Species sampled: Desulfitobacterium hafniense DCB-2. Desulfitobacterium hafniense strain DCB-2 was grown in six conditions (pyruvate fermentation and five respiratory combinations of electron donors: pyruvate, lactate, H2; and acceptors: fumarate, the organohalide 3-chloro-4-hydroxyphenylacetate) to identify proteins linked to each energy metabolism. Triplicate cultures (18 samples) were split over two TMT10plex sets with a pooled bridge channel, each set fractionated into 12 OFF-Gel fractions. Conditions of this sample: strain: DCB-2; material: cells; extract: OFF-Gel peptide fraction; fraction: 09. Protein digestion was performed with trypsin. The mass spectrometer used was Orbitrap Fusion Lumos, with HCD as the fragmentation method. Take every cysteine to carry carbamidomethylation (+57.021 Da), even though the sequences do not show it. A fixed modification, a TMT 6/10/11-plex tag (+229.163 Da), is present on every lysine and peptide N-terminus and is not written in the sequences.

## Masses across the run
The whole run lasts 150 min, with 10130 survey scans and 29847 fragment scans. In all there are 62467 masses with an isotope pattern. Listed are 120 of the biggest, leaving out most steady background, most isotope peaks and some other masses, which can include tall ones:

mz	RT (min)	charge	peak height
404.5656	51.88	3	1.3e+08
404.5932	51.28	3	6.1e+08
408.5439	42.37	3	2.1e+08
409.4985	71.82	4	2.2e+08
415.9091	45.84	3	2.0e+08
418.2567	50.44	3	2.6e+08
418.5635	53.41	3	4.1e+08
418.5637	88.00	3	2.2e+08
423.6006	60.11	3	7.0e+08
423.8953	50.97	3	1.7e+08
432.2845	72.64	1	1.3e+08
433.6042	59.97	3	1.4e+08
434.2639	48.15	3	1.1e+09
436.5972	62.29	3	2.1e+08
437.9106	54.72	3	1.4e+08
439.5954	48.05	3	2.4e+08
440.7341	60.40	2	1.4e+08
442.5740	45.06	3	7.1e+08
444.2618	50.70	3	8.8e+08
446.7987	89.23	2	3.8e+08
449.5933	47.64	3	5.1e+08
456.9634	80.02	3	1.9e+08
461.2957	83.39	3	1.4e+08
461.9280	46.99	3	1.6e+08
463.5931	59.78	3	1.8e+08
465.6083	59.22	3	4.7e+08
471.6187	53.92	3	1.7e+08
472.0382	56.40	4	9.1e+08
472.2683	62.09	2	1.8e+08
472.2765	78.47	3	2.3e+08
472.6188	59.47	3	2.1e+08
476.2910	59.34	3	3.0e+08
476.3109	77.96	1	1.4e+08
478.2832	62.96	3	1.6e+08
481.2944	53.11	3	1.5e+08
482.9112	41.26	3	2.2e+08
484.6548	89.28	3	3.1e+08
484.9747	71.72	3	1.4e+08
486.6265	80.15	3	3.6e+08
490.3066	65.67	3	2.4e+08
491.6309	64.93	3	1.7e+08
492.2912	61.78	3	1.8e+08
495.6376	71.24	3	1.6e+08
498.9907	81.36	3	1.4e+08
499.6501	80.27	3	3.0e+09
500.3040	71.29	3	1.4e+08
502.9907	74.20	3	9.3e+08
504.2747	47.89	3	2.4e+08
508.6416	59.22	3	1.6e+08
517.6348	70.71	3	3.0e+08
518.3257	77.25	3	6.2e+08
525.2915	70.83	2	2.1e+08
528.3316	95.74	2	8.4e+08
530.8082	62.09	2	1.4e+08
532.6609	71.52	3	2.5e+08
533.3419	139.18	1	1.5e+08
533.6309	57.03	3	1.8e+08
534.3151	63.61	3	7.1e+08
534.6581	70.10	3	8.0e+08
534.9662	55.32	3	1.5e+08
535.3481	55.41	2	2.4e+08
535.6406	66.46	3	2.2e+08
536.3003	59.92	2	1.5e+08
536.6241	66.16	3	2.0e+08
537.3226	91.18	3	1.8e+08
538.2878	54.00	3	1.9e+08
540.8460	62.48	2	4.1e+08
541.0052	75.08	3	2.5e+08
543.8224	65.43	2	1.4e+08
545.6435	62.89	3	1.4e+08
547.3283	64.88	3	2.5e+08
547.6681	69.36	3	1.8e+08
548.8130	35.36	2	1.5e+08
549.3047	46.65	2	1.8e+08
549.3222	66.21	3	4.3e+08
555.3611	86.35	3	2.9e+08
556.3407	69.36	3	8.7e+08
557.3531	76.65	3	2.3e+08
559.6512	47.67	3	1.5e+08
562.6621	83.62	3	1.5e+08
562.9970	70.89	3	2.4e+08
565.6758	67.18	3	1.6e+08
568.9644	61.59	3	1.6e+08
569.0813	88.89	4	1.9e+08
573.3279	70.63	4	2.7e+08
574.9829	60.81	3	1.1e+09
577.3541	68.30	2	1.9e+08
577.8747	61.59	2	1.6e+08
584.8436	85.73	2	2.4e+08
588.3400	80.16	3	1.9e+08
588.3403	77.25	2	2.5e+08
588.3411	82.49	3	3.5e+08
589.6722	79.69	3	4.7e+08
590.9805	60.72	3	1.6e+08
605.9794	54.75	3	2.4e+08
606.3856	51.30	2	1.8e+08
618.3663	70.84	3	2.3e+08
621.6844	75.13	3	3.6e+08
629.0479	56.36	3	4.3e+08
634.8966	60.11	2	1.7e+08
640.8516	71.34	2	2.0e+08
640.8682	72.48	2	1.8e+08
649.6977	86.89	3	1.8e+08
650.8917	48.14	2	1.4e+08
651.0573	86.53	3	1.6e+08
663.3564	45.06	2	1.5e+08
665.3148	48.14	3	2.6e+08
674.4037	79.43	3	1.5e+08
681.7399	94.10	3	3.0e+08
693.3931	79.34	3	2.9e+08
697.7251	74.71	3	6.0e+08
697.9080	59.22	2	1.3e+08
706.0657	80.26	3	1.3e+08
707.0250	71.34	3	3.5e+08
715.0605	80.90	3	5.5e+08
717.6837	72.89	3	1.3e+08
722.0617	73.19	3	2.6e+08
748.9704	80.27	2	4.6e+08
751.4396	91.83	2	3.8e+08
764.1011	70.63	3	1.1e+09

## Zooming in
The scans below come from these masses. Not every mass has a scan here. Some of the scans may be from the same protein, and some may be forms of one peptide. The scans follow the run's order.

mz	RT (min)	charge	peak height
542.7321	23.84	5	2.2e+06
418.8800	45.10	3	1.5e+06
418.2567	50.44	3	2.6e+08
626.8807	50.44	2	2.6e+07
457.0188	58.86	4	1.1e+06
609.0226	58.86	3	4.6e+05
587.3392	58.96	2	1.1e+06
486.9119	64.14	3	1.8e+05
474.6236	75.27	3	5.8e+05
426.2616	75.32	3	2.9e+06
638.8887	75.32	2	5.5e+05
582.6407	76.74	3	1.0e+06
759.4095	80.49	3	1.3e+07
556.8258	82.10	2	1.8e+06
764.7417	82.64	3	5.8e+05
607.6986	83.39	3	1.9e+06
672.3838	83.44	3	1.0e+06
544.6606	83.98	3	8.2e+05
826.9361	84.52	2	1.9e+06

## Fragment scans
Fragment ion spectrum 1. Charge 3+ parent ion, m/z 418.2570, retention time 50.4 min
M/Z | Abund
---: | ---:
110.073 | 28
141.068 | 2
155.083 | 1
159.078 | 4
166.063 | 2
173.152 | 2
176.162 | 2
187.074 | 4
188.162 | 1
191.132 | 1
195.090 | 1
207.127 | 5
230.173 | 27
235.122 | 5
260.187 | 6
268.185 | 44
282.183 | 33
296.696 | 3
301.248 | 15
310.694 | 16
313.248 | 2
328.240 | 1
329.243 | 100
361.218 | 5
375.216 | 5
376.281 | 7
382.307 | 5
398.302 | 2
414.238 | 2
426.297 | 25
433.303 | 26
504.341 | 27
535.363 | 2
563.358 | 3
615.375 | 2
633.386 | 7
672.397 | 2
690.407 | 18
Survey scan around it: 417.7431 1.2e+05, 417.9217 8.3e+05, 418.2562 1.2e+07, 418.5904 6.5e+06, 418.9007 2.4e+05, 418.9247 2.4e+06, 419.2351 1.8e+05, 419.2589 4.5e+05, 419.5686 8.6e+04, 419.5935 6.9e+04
Peak annotations:
329.24 → b1
282.18 → b3^2
110.07 → imm(H)
230.17 → whole tag
504.34 → y3
433.30 → y2
426.30 → b2
690.41 → y5
310.69 → b4^2
301.25 → a1
376.28 → y1
633.39 → y4
235.12 → int. PH
375.22 → b5^2
207.13 → int. PH-CO
187.07 → int. GE
159.08 → int. GE-CO
563.36 → b3
414.24 → y6^2
615.38 → y4-H2O
535.36 → a3
672.40 → y5-H2O
398.30 → a2
195.09 → int. HG
Interpretation: VPHGEAGK 0.99

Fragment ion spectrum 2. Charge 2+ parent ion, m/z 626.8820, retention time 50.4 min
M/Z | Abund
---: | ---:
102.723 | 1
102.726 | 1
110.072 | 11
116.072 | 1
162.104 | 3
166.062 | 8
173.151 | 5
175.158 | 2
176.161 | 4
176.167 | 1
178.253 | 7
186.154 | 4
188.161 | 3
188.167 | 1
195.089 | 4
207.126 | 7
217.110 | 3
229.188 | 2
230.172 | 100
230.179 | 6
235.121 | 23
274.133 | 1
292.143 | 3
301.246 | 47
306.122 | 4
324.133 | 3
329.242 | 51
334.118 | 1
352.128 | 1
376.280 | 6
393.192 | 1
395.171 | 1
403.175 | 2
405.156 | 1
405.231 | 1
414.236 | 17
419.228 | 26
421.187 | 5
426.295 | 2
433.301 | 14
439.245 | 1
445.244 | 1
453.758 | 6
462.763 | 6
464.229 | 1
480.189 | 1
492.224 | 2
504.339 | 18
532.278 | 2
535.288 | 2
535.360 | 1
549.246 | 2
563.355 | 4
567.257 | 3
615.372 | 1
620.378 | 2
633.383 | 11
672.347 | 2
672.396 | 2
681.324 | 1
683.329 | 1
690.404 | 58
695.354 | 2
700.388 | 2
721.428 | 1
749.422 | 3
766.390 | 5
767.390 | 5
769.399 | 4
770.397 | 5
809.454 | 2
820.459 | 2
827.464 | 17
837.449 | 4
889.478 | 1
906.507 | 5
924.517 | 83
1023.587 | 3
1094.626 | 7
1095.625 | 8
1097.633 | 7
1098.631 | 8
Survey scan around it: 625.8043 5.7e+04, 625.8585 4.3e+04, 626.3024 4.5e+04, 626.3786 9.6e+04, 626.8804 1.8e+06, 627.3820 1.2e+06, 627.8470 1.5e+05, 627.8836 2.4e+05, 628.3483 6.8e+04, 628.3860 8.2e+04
The same neutral mass as scan 1, in a different charge state and at about the same time. Recurring here: scan 1's b2, b3, y1, y2, y3, y4, y5 and y6^2.
Peak annotations:
230.17 → whole tag
924.52 → y7
690.40 → y5
329.24 → b1
301.25 → a1
235.12 → int. PH
504.34 → y3
414.24 → y6^2
827.46 → y6
433.30 → y2
110.07 → imm(H)
633.38 → y4
207.13 → int. PH-CO
462.76 → y7^2
453.76 → y7-H2O^2
376.28 → y1
906.51 → y7-H2O
421.19 → int. PHGE
195.09 → int. HG
563.36 → b3
306.12 → int. HGE-H2O
749.42 → b5
292.14 → int. PHG
324.13 → int. HGE
492.22 → int. PHGEA
549.25 → int. PHGEAG
426.30 → b2
809.45 → y6-H2O
620.38 → b4
820.46 → b6
672.40 → y5-H2O
405.23 → y6-H2O^2
395.17 → int. HGEA
439.25 → b7^2
615.37 → y4-H2O
535.36 → a3
721.43 → a5
Interpretation: VPHGEAGK 0.99

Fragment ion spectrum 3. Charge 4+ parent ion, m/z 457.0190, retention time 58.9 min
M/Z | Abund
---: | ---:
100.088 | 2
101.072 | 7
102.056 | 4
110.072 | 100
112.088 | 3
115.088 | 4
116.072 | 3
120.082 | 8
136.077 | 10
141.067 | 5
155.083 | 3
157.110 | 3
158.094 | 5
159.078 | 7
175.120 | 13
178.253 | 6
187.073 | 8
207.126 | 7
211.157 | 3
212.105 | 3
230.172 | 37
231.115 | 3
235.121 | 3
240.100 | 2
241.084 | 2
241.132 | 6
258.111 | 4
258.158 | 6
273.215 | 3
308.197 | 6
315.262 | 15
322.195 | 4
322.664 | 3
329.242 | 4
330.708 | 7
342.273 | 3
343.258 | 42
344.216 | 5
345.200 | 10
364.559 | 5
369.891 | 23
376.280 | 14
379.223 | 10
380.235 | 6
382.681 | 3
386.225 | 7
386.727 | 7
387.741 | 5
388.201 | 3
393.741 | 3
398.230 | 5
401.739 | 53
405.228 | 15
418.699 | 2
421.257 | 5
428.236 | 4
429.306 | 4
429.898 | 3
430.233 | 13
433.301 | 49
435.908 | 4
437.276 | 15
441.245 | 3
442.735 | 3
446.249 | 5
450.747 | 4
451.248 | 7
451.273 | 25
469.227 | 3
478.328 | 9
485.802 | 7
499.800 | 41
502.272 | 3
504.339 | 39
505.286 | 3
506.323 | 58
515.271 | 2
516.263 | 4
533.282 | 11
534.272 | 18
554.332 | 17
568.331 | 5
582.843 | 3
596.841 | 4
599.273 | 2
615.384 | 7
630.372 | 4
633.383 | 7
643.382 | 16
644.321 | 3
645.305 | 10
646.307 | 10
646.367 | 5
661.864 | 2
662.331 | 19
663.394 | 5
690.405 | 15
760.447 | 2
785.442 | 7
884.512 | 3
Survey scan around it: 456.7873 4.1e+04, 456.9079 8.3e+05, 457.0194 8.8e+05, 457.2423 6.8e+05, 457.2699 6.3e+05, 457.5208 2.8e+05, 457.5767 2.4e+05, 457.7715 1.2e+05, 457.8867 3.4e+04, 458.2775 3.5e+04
Compared with scan 2, the neutral mass is about 572.30 Da heavier. Recurring here: scan 2's y1, y2, y3, y4 and y5.
Peak annotations:
110.07 → imm(H)
401.74 → b5^2
433.30 → y2
499.80 → b7^2
504.34 → y3
230.17 → whole tag
451.27 → b6^2
690.41 → y5
405.23 → y6-H2O^2
376.28 → y1
533.28 → b3
379.22 → b8^3
345.20 → b1
187.07 → int. GE
159.08 → int. GE-CO
633.38 → y4
785.44 → b5-NH3
207.13 → int. PH-CO
646.37 → b4
446.25 → b2
398.23 → b9^3
568.33 → b8^2
428.24 → b2-H2O
596.84 → b9^2
102.06 → imm(E)
258.11 → int. GEA
112.09 → imm(R-NH3)
235.12 → int. PH
884.51 → b6-NH3
441.25 → b10^3
505.29 → a3
515.27 → b3-H2O
240.10 → int. GEA-H2O
Interpretation: DTSLRVPHGEAGK 0.99

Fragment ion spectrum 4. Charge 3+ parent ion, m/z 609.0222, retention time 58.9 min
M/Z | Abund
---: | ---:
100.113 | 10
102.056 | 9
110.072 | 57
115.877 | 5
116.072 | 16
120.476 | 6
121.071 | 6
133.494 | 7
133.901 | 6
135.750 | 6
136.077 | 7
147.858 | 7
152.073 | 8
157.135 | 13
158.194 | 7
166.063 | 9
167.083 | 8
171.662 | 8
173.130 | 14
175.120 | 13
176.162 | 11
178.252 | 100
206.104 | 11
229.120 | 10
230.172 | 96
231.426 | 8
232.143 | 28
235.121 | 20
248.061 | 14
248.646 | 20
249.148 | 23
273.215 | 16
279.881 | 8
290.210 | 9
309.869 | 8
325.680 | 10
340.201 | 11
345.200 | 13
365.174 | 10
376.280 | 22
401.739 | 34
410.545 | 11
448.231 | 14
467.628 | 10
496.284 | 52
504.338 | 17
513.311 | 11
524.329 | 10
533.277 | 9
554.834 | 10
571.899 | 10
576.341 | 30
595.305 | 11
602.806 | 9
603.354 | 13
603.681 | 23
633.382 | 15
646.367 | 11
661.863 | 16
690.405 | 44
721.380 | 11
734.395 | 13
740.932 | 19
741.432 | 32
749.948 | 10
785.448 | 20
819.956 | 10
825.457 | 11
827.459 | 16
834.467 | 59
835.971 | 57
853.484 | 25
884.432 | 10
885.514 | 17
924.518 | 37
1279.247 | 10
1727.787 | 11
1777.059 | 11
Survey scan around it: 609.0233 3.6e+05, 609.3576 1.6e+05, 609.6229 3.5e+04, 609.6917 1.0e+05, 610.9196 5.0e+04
The same neutral mass as scan 3, at another charge and at about the same time. The peaks in common include that scan's b1, b3, b4, b5^2, y1, y3, y4 and y5.
Peak annotations:
230.17 → whole tag
110.07 → imm(H)
690.41 → y5
924.52 → y7
401.74 → b5^2
741.43 → y12^2 M+1
376.28 → y1
785.45 → b5-NH3
740.93 → y12^2
504.34 → y3
827.46 → y6
633.38 → y4
345.20 → b1
646.37 → b4
102.06 → imm(E)
533.28 → b3
Interpretation: DTSLRVPHGEAGK 0.99

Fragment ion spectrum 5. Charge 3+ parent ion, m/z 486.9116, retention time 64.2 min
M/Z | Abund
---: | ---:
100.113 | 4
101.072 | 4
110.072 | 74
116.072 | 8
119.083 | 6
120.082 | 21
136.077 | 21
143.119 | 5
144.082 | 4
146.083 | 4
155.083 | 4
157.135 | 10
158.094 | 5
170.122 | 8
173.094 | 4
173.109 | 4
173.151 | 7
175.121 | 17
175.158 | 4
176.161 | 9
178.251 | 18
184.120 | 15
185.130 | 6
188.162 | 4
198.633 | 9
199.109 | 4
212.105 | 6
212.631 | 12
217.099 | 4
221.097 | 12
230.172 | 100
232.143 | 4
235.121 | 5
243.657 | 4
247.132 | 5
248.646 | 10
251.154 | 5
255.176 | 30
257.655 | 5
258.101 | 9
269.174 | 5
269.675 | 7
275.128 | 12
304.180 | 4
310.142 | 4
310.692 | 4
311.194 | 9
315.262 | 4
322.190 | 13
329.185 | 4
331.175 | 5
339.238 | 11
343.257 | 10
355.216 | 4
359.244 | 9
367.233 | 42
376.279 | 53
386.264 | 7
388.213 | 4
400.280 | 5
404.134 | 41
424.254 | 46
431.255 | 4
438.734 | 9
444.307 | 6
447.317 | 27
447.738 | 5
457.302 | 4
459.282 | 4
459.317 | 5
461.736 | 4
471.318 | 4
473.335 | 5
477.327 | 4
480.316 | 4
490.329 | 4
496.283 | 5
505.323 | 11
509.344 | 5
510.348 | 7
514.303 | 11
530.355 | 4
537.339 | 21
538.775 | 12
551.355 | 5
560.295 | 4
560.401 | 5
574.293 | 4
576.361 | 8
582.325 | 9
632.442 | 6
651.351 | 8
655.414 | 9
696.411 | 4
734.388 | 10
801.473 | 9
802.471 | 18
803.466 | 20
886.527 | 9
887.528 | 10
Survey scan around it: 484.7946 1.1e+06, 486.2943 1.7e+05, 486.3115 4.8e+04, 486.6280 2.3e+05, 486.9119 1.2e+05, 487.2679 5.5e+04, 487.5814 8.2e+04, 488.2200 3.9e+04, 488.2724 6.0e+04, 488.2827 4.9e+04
Peak annotations:
230.17 → whole tag
110.07 → imm(H)
367.23 → b1
136.08 → imm(Y)
120.08 → imm(F)
175.12 → y1
184.12 → b1^2
514.30 → b2
339.24 → a1
734.39 → y6-CH4SO
359.24 → y3
651.35 → y5
158.09 → y1-NH3
331.18 → b3^2
257.66 → b2^2
Interpretation: HFM[Oxidation]M[Oxidation]YEALR 0.95

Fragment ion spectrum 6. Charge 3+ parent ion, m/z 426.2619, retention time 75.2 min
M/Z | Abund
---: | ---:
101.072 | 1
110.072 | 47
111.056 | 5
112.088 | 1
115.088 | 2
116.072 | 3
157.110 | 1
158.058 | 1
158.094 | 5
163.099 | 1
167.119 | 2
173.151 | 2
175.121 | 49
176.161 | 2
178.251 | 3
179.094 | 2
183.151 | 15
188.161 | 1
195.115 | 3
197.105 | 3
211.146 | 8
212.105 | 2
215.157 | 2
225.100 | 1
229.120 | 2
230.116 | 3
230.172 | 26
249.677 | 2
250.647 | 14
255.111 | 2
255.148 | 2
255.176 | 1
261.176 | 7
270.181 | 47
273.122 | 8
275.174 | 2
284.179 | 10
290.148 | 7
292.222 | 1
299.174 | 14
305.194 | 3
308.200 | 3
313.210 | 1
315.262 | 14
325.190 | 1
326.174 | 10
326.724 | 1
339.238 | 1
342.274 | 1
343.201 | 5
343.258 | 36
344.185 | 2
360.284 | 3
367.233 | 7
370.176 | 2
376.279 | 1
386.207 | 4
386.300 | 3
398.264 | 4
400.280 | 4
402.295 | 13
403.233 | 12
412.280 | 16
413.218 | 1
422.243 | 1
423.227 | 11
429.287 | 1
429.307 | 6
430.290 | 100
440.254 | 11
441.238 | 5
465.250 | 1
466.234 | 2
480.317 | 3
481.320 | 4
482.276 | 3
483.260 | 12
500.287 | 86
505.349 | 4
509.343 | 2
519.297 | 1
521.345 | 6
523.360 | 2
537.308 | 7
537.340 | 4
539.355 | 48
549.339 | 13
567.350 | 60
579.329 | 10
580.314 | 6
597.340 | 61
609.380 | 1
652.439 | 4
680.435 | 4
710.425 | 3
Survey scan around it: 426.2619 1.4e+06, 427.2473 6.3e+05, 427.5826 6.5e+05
Peak annotations:
430.29 → b2
500.29 → y4
597.34 → y5
567.35 → b3
175.12 → y1
539.36 → a3
110.07 → imm(H)
343.26 → b1
230.17 → whole tag
412.28 → b2-H2O
183.15 → int. LP-CO
299.17 → y5^2
315.26 → a1
250.65 → y4^2
402.30 → a2
549.34 → b3-H2O
483.26 → y4-NH3
403.23 → y3
423.23 → int. PPLD
579.33 → y5-H2O
326.17 → int. PLD
284.18 → b3^2
273.12 → y2-NH3
211.15 → int. LP
290.15 → y2
580.31 → y5-NH3
158.09 → y1-NH3
652.44 → a4
386.21 → y3-NH3
680.44 → b4
308.20 → int. LPP
197.11 → int. SH-CO
482.28 → y4-H2O
195.12 → int. PP
710.43 → y6
167.12 → int. PP-CO
229.12 → int. LD
275.17 → b3-H2O^2
157.11 → y1-H2O
112.09 → imm(R-NH3)
225.10 → int. SH
Interpretation: LSHLPPLDR 0.99

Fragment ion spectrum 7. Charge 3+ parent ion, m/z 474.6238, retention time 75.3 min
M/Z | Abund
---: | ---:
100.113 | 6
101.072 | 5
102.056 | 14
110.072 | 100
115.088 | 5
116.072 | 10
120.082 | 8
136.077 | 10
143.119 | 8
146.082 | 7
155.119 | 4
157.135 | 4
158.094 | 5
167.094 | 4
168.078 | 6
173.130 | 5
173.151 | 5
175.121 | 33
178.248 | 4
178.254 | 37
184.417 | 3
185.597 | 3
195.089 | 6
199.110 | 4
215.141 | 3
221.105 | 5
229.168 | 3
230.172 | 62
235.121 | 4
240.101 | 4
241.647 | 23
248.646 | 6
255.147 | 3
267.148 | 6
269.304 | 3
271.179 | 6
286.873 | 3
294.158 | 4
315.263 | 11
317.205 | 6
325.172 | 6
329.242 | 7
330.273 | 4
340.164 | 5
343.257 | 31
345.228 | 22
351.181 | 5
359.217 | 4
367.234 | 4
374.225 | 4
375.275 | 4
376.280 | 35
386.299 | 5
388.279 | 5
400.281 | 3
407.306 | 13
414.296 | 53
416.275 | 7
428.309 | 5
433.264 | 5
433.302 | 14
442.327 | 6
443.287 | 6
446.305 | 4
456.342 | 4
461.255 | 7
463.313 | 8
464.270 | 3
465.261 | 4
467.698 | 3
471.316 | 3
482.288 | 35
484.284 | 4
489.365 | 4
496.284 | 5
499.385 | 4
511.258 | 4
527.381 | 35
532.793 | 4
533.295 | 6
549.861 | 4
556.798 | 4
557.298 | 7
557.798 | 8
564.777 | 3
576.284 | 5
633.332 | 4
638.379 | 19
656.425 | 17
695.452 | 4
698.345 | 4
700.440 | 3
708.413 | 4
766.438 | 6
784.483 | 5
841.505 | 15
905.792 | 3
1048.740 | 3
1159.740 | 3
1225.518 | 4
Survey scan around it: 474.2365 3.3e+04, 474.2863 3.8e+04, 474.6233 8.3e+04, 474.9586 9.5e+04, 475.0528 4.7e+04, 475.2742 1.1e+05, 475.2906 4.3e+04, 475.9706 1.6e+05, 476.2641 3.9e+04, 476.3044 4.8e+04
Peak annotations:
110.07 → imm(H)
230.17 → whole tag
414.30 → b2
527.38 → b3
482.29 → y4
175.12 → y1
343.26 → b1
241.65 → y4^2
345.23 → y3
638.38 → y6
656.43 → b4
841.51 → b6
102.06 → imm(E)
315.26 → a1
766.44 → y7
271.18 → y2-NH3
195.09 → int. HG
101.07 → imm(Q)
386.30 → a2
351.18 → int. GVHG
158.09 → y1-NH3
784.48 → b5
294.16 → int. GVH
499.39 → a3
465.26 → y4-NH3
167.09 → int. HG-CO
Interpretation: LAIEQGVHGLR 0.99

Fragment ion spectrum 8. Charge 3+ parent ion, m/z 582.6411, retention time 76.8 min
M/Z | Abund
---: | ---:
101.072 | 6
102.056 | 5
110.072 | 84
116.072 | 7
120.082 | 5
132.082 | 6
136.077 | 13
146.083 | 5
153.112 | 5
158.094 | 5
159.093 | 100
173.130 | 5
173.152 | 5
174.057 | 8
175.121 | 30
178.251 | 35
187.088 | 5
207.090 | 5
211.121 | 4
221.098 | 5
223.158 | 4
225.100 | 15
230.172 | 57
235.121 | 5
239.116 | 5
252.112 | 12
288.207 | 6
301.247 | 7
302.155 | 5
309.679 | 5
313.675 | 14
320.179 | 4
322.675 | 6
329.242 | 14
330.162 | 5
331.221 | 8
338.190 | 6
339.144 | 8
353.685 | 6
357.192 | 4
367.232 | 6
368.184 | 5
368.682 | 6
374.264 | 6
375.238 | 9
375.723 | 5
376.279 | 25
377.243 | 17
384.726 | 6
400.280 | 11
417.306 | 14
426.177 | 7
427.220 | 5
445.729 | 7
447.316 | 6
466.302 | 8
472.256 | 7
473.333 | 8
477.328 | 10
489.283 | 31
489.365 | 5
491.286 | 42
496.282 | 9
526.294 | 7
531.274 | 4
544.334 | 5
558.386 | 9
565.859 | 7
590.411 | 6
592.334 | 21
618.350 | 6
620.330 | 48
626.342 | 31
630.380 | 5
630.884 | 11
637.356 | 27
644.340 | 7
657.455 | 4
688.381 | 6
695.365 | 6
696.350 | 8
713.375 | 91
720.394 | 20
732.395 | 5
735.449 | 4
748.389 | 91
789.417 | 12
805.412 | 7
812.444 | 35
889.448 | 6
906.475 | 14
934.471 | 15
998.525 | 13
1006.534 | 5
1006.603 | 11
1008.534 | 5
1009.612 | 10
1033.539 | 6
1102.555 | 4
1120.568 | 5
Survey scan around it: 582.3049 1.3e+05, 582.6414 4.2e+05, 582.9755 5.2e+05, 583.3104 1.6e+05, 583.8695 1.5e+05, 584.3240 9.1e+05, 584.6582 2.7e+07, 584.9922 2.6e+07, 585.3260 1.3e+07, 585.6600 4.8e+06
Peak annotations:
159.09 → imm(W)
713.38 → y6
748.39 → b4
110.07 → imm(H)
230.17 → whole tag
620.33 → b3
491.29 → b2
812.44 → y7
489.28 → y4
626.34 → y5
175.12 → y1
592.33 → a3
720.39 → a4
377.24 → b1
934.47 → b5
225.10 → int. SH
906.48 → a5
313.68 → y5^2
998.53 → y8
252.11 → int. HN
375.24 → y3
696.35 → y6-NH3
339.14 → int. SHN
426.18 → int. SHNS
472.26 → y4-NH3
695.37 → y6-H2O
101.07 → imm(Q)
288.21 → y2
1033.54 → b6
1120.57 → b7
120.08 → imm(F)
158.09 → y1-NH3
102.06 → imm(E)
207.09 → int. SH-H2O
1102.56 → b7-H2O
357.19 → y6^2
Interpretation: FNEQWVSHNSLR 0.99

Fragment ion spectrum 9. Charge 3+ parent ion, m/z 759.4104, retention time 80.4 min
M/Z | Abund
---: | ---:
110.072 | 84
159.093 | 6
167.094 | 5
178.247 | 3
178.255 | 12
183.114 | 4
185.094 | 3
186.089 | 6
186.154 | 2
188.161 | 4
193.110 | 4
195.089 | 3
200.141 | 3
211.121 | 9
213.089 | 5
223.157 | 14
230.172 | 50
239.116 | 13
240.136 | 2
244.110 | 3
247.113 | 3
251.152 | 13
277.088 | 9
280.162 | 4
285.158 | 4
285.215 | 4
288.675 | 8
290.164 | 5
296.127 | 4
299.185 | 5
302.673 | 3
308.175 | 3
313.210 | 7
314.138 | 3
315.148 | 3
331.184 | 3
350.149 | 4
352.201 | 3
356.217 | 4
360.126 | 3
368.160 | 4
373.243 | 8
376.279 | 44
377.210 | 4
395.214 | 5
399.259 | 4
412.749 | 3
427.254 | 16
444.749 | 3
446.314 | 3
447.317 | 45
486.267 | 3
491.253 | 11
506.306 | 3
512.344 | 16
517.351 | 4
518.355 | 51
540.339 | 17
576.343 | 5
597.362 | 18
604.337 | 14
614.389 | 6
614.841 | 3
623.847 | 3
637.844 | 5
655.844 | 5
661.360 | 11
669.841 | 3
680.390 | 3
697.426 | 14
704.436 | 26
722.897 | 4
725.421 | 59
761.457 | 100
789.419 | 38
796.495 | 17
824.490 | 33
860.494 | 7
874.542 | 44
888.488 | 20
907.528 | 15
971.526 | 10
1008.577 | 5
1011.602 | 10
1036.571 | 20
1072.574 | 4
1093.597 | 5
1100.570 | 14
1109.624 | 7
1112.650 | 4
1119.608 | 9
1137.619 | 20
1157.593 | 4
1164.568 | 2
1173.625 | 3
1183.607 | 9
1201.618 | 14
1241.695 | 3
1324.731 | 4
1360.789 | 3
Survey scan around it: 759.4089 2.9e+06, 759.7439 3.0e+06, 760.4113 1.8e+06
Peak annotations:
761.46 → y5
110.07 → imm(H)
725.42 → b5-CH4SO
518.36 → y3
230.17 → whole tag
447.32 → y2
376.28 → y1
874.54 → y6
789.42 → b5
824.49 → b6-CH4SO
704.44 → y4
888.49 → b6
597.36 → b4-CH4SO
540.34 → b3-CH4SO
427.25 → b2-CH4SO
223.16 → int. HL-CO
1100.57 → b8-CH4SO
604.34 → b3
1201.62 → b9-CH4SO
251.15 → int. HL
239.12 → int. TH
491.25 → b2
661.36 → b4
1011.60 → y7
971.53 → b7-CH4SO
211.12 → int. TH-CO
277.09 → int. M[Oxidation]E
860.49 → a6
186.09 → int. GQ
159.09 → imm(W)
576.34 → a3
377.21 → b1
1112.65 → y8
1324.73 → y10-CH4SO
350.15 → int. ETH-H2O
368.16 → int. ETH
285.16 → int. NIG
247.11 → int. VM[Oxidation]
315.15 → int. GWA
244.11 → int. GW
506.31 → y7^2
352.20 → int. THL
308.18 → int. HLG
1241.70 → y9
1164.57 → b8
Interpretation: M[Oxidation]NIGQVM[Oxidation]ETHLGWAAK 0.99

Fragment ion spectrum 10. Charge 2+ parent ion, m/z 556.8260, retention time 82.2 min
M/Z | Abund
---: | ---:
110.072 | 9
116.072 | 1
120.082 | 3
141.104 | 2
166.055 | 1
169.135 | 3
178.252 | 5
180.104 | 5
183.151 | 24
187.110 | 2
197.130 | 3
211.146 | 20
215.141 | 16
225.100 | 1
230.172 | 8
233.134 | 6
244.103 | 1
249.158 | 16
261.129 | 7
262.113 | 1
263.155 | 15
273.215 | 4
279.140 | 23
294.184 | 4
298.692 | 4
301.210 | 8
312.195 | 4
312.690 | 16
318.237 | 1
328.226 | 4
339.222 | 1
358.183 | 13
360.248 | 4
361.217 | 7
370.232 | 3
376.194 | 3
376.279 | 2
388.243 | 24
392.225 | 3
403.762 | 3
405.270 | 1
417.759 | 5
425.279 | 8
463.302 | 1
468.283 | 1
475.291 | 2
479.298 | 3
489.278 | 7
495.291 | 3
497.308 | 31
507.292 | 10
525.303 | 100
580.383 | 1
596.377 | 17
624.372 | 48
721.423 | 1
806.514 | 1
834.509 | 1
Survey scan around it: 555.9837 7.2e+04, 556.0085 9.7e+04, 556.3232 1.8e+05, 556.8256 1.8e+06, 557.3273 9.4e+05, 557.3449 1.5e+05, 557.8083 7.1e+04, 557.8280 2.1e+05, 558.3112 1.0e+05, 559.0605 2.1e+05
Peak annotations:
525.30 → b3
624.37 → b4
497.31 → a3
388.24 → b2
183.15 → int. PL-CO
279.14 → y2
211.15 → int. PL
596.38 → a4
215.14 → y2-CH4SO
312.69 → b4^2
358.18 → int. PLM[Oxidation]
507.29 → b3-H2O
110.07 → imm(H)
301.21 → b1
425.28 → y4-CH4SO
230.17 → whole tag
489.28 → y4
261.13 → y2-H2O
361.22 → b5^2
417.76 → b6^2
360.25 → a2
273.22 → a1
328.23 → y3-CH4SO
392.23 → y3
197.13 → int. VP
169.14 → int. VP-CO
370.23 → b2-H2O
225.10 → int. SH
721.42 → b5
806.51 → a6
834.51 → b6
Interpretation: ASHVPLM[Oxidation]L 0.99

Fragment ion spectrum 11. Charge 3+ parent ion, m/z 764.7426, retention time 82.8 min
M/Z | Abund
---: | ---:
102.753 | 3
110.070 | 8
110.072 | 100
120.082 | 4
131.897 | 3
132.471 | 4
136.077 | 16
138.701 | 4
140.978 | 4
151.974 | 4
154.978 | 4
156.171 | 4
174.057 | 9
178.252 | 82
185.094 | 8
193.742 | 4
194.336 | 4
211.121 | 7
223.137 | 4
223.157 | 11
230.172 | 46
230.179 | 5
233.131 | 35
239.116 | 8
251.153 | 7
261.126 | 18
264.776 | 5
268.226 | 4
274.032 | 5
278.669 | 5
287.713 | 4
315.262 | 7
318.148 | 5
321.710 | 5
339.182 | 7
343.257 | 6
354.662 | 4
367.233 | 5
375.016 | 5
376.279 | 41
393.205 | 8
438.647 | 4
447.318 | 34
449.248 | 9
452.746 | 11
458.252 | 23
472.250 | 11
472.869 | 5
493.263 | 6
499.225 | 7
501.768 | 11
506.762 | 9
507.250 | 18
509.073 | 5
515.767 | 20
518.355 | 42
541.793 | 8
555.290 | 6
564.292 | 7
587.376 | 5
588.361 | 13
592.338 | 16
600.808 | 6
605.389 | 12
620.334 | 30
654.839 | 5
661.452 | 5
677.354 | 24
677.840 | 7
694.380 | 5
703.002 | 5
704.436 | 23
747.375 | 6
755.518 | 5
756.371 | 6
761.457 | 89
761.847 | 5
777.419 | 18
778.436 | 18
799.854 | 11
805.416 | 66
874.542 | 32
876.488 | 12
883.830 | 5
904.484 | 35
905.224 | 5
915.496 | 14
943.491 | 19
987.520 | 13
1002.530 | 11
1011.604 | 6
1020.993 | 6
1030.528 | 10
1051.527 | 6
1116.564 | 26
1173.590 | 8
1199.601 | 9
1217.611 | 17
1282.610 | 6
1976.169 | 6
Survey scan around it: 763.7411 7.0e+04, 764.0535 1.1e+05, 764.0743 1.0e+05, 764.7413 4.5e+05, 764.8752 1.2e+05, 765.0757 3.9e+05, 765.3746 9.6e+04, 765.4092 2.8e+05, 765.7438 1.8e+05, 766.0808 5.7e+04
Against scan 9, the neutral mass is about 16.00 Da heavier. Shared peaks include that scan's y1, y2, y3, y4, y5, y6 and y7. Shifted by that mass: that scan's b1 to 393.21, b2 to 507.25, b3 to 620.33, b4 to 677.35, b5 to 805.42.
Peak annotations:
110.07 → imm(H)
761.46 → y5
805.42 → b5
230.17 → whole tag
518.36 → y3
376.28 → y1
904.48 → b6
447.32 → y2
874.54 → y6
620.33 → b3
1116.56 → b8-CH4SO
677.35 → b4
704.44 → y4
777.42 → a5
507.25 → b2
1217.61 → b9-CH4SO
592.34 → a3
987.52 → b7-CH4SO
876.49 → a6
223.16 → int. HL-CO
239.12 → int. TH
393.21 → b1
211.12 → int. TH-CO
251.15 → int. HL
1011.60 → y7
1051.53 → b7
Interpretation: M[Dioxidation]NIGQVM[Oxidation]ETHLGWAAK 0.90

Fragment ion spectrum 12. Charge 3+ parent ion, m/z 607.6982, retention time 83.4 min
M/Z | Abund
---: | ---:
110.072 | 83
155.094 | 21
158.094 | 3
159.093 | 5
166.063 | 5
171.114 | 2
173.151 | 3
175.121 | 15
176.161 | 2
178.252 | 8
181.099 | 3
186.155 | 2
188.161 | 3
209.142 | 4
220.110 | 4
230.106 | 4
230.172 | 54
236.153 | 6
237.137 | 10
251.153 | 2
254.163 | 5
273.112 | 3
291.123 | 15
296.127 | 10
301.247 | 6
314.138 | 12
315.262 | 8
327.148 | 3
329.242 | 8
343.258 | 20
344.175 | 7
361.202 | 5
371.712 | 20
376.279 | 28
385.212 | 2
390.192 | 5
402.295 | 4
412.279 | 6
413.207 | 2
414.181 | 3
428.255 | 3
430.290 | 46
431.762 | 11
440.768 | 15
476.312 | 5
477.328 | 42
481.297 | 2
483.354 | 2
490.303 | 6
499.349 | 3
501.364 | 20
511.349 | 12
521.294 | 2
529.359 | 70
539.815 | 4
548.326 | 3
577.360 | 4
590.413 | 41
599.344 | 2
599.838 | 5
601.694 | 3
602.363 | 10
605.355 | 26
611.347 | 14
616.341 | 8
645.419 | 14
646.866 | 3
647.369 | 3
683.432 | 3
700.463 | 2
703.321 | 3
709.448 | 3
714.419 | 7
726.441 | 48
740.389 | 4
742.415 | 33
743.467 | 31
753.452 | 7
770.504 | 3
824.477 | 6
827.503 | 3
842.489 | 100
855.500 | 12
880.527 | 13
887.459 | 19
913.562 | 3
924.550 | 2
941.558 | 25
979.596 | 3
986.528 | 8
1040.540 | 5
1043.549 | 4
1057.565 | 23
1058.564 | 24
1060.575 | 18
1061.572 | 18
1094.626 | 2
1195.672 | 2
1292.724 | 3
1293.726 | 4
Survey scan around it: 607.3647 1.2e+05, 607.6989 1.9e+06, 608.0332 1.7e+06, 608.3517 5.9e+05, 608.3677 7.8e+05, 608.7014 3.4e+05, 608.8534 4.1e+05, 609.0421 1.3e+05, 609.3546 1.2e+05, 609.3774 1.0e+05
Peak annotations:
842.49 → b6
110.07 → imm(H)
529.36 → b3
230.17 → whole tag
726.44 → y4-NH3
430.29 → b2
477.33 → y2
590.41 → y3
743.47 → y4
376.28 → y1
941.56 → b7
343.26 → b1
501.36 → a3
440.77 → y5^2
291.12 → int. HH[Oxidation]
880.53 → y5
314.14 → int. PTD
511.35 → b3-H2O
431.76 → y5-H2O^2
237.14 → int. VH
296.13 → int. PTD-H2O
315.26 → a1
616.34 → b9^2
490.30 → y6^2
412.28 → b2-H2O
824.48 → b6-H2O
390.19 → int. VHH[Oxidation]
1293.73 → y9 M+1
402.30 → a2
539.82 → b8^2
209.14 → int. VH-CO
1292.72 → y9
601.69 → parent-H2O^3
647.37 → y9^2 M+1
913.56 → a7
709.45 → b5-H2O
646.87 → y9^2
979.60 → y6
703.32 → int. PTDVHH[Oxidation]
481.30 → y6-H2O^2
385.21 → int. SVPT
413.21 → int. VPTD
1195.67 → y8
1094.63 → y7
Interpretation: LSVPTDVHH[Oxidation]LTK 0.90

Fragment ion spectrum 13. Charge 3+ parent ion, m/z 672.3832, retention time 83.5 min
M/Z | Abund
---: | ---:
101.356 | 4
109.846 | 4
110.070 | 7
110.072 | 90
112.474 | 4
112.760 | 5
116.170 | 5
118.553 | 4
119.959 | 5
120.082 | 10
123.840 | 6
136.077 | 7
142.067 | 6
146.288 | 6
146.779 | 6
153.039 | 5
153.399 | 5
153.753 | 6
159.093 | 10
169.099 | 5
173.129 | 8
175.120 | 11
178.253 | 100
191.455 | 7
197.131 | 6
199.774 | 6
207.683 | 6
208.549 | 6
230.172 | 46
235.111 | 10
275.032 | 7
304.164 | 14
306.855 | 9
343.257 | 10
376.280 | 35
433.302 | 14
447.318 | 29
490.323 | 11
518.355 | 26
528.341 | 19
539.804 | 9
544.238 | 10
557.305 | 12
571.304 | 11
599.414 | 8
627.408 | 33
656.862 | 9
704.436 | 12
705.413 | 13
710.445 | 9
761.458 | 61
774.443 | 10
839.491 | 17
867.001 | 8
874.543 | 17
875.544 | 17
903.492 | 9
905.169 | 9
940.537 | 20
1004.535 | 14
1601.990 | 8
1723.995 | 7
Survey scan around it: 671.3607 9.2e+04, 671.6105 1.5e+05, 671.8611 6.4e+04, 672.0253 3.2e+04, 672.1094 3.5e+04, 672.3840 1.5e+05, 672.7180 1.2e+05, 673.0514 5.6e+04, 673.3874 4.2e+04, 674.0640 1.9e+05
Compared with scan 9, this peptide measures about 261.08 Da lighter. Shared peaks include that scan's y1, y2, y3, y4, y5 and y6. Moved by the same mass: scan 9's b3 to 343.26 (b1 here), b5 to 528.34 (b3 here), b6 to 627.41 (b4 here), b8 to 903.49 (b6 here).
Peak annotations:
110.07 → imm(H)
761.46 → y5
230.17 → whole tag
376.28 → y1
627.41 → b4
447.32 → y2
518.36 → y3
940.54 → b7-CH4SO
528.34 → b3
875.54 → y6 M+1
874.54 → y6
839.49 → b6-CH4SO
1004.54 → b7
704.44 → y4
571.30 → b8^2
343.26 → b1
159.09 → imm(W)
774.44 → b5
903.49 → b6
710.45 → b5-CH4SO
599.41 → a4
Interpretation: IGQVM[Oxidation]ETHLGWAAK 0.99

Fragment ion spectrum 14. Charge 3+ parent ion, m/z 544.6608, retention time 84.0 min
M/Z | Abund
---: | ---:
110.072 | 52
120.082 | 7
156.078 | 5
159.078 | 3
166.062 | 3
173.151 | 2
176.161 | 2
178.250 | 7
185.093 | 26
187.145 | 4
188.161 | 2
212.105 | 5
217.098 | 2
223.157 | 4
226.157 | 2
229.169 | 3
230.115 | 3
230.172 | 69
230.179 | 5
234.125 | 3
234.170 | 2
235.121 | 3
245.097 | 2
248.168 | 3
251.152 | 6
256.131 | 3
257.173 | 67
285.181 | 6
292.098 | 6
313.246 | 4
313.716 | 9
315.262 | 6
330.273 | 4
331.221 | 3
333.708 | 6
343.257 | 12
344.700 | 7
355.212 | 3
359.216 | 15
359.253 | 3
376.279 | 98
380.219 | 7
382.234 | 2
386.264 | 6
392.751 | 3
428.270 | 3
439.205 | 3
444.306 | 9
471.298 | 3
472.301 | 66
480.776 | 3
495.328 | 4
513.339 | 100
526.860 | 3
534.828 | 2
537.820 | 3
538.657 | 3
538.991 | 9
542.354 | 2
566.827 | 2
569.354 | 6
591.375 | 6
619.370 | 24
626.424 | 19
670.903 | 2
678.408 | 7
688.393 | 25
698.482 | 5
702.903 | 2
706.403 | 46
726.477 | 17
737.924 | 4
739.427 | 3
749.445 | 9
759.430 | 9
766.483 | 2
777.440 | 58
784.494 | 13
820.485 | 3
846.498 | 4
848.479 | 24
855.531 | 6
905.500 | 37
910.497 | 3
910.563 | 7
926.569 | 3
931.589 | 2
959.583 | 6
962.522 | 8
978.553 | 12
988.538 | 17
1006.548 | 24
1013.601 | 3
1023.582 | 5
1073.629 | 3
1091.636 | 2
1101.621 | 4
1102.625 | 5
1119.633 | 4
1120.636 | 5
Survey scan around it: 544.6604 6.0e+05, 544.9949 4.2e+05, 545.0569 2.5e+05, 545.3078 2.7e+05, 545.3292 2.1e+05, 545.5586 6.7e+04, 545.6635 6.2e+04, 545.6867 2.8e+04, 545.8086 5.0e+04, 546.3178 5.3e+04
Peak annotations:
513.34 → y2
376.28 → y1
230.17 → whole tag
257.17 → y2^2
472.30 → b2
777.44 → b5
110.07 → imm(H)
706.40 → b4
905.50 → b7
688.39 → b4-H2O
848.48 → b6
619.37 → b3
1006.55 → b8
626.42 → y3
988.54 → b8-H2O
784.49 → y5
343.26 → b1
978.55 → a8
749.45 → a5
759.43 → b5-H2O
313.72 → y3^2
444.31 → a2
120.08 → imm(F)
678.41 → a4
855.53 → y6
315.26 → a1
251.15 → int. LH
591.38 → a3
1120.64 → b9 M+1
212.11 → int. SAA-H2O
1102.63 → b9-H2O M+1
495.33 → y2-H2O
223.16 → int. LH-CO
1119.63 → b9
1101.62 → b9-H2O
392.75 → y5^2
230.12 → int. SAA
538.66 → parent-H2O^3
820.49 → a6
159.08 → int. SA
428.27 → y6^2
926.57 → y7
1013.60 → y8
359.25 → y1-NH3
1091.64 → a9
766.48 → y5-H2O
Interpretation: LEFSAAGTLHK 0.99

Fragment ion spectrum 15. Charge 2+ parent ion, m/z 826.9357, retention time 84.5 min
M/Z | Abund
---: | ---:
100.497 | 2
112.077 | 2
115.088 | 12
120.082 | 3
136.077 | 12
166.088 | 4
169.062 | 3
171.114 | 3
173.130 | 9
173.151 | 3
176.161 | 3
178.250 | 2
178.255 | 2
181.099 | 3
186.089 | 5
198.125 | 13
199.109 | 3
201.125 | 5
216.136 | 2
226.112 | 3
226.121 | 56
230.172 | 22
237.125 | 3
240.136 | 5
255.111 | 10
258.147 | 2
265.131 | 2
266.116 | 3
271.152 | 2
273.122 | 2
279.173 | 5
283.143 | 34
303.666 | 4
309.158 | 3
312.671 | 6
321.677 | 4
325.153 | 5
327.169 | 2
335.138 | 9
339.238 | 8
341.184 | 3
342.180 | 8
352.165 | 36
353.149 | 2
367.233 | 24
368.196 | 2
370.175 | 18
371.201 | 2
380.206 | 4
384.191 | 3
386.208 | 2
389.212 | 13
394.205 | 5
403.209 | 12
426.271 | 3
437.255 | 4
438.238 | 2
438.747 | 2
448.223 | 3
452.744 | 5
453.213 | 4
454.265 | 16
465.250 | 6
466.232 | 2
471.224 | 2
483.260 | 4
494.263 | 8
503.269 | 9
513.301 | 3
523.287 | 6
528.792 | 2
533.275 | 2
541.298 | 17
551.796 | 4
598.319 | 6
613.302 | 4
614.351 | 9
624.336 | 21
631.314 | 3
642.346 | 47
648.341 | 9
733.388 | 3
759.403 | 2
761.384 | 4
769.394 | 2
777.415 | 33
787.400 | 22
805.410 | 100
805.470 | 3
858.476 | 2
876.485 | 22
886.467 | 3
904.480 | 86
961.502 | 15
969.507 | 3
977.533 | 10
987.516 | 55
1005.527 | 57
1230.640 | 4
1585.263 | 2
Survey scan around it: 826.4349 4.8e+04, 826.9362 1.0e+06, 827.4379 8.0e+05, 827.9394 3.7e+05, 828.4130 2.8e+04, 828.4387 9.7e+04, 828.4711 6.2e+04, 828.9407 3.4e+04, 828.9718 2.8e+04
Peak annotations:
805.41 → b5
904.48 → b6
1005.53 → b7
226.12 → int. PQ
987.52 → b7-H2O
642.35 → b4
283.14 → int. PQG
777.42 → a5
367.23 → b1
787.40 → b5-H2O
876.49 → a6
230.17 → whole tag
624.34 → b4-H2O
370.18 → int. PQGS
541.30 → b3
454.27 → b2
198.13 → int. PQ-CO
136.08 → imm(Y)
255.11 → int. QGS-H2O
977.53 → a7
648.34 → y6
614.35 → a4
173.13 → int. VT-CO
503.27 → b7^2
494.26 → b7-H2O^2
339.24 → a1
523.29 → b3-H2O
201.13 → int. VT
452.74 → b6^2
186.09 → int. QG
240.14 → int. GSL-H2O
279.17 → y2
483.26 → int. PQGSL
166.09 → y1
551.80 → b8^2
1230.64 → b9
199.11 → int. TP
886.47 → b6-H2O
513.30 → a3
631.31 → y6-NH3
120.08 → imm(F)
426.27 → a2
171.11 → int. TP-CO
384.19 → int. TPQG
181.10 → int. TP-H2O
309.16 → int. TPQ-H2O
327.17 → int. TPQ
258.15 → int. GSL
386.21 → int. QGSL
533.28 → y5-H2O
273.12 → int. QGS
Interpretation: HSSTYVTPQGSLF 0.99

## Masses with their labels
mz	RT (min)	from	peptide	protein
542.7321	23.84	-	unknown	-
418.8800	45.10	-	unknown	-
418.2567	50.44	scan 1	VPHGEAGK	rpoB
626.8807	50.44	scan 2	VPHGEAGK	rpoB
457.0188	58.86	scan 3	DTSLRVPHGEAGK	rpoB
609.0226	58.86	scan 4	DTSLRVPHGEAGK	rpoB
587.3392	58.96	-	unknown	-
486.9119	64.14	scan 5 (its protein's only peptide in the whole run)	HFM[Oxidation]M[Oxidation]YEALR	Carbamoyl-phosphate synthase, large subunit (B8G1P6) (rests on one peptide)
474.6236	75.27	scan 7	LAIEQGVHGLR	ispG
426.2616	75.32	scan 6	LSHLPPLDR	ispG
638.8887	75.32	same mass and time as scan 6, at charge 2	LSHLPPLDR	ispG
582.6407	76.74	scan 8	FNEQWVSHNSLR	DUF1934 domain-containing protein (B8G0A6)
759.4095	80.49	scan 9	M[Oxidation]NIGQVM[Oxidation]ETHLGWAAK	rpoB
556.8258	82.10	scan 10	ASHVPLM[Oxidation]L	ispG
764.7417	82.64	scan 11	M[Dioxidation]NIGQVM[Oxidation]ETHLGWAAK	rpoB
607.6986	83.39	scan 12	LSVPTDVHH[Oxidation]LTK	rpoB
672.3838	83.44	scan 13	IGQVM[Oxidation]ETHLGWAAK	rpoB
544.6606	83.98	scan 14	LEFSAAGTLHK	DUF1934 domain-containing protein (B8G0A6)
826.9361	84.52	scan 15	HSSTYVTPQGSLF	DUF1934 domain-containing protein (B8G0A6)

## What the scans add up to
- Scans 1, 2, 3, 4, 9, 11, 12 and 13: 5 peptides of DNA-directed RNA polymerase subunit beta (rpoB, B8G1V8). These scans cover residues 279-290, 776-788 and 868-883 of its 1115 residues.
- Scans 6, 7 and 10: 3 peptides of 4-hydroxy-3-methylbut-2-en-1-yl diphosphate synthase (flavodoxin) (ispG, B8FR29). These scans cover residues 90-100, 176-183 and 285-293 of its 364 residues.
- Scans 8, 14 and 15: 3 peptides of DUF1934 domain-containing protein (Dhaf_4847, B8G0A6). These scans cover residues 23-33, 84-96 and 123-134 of its 143 residues.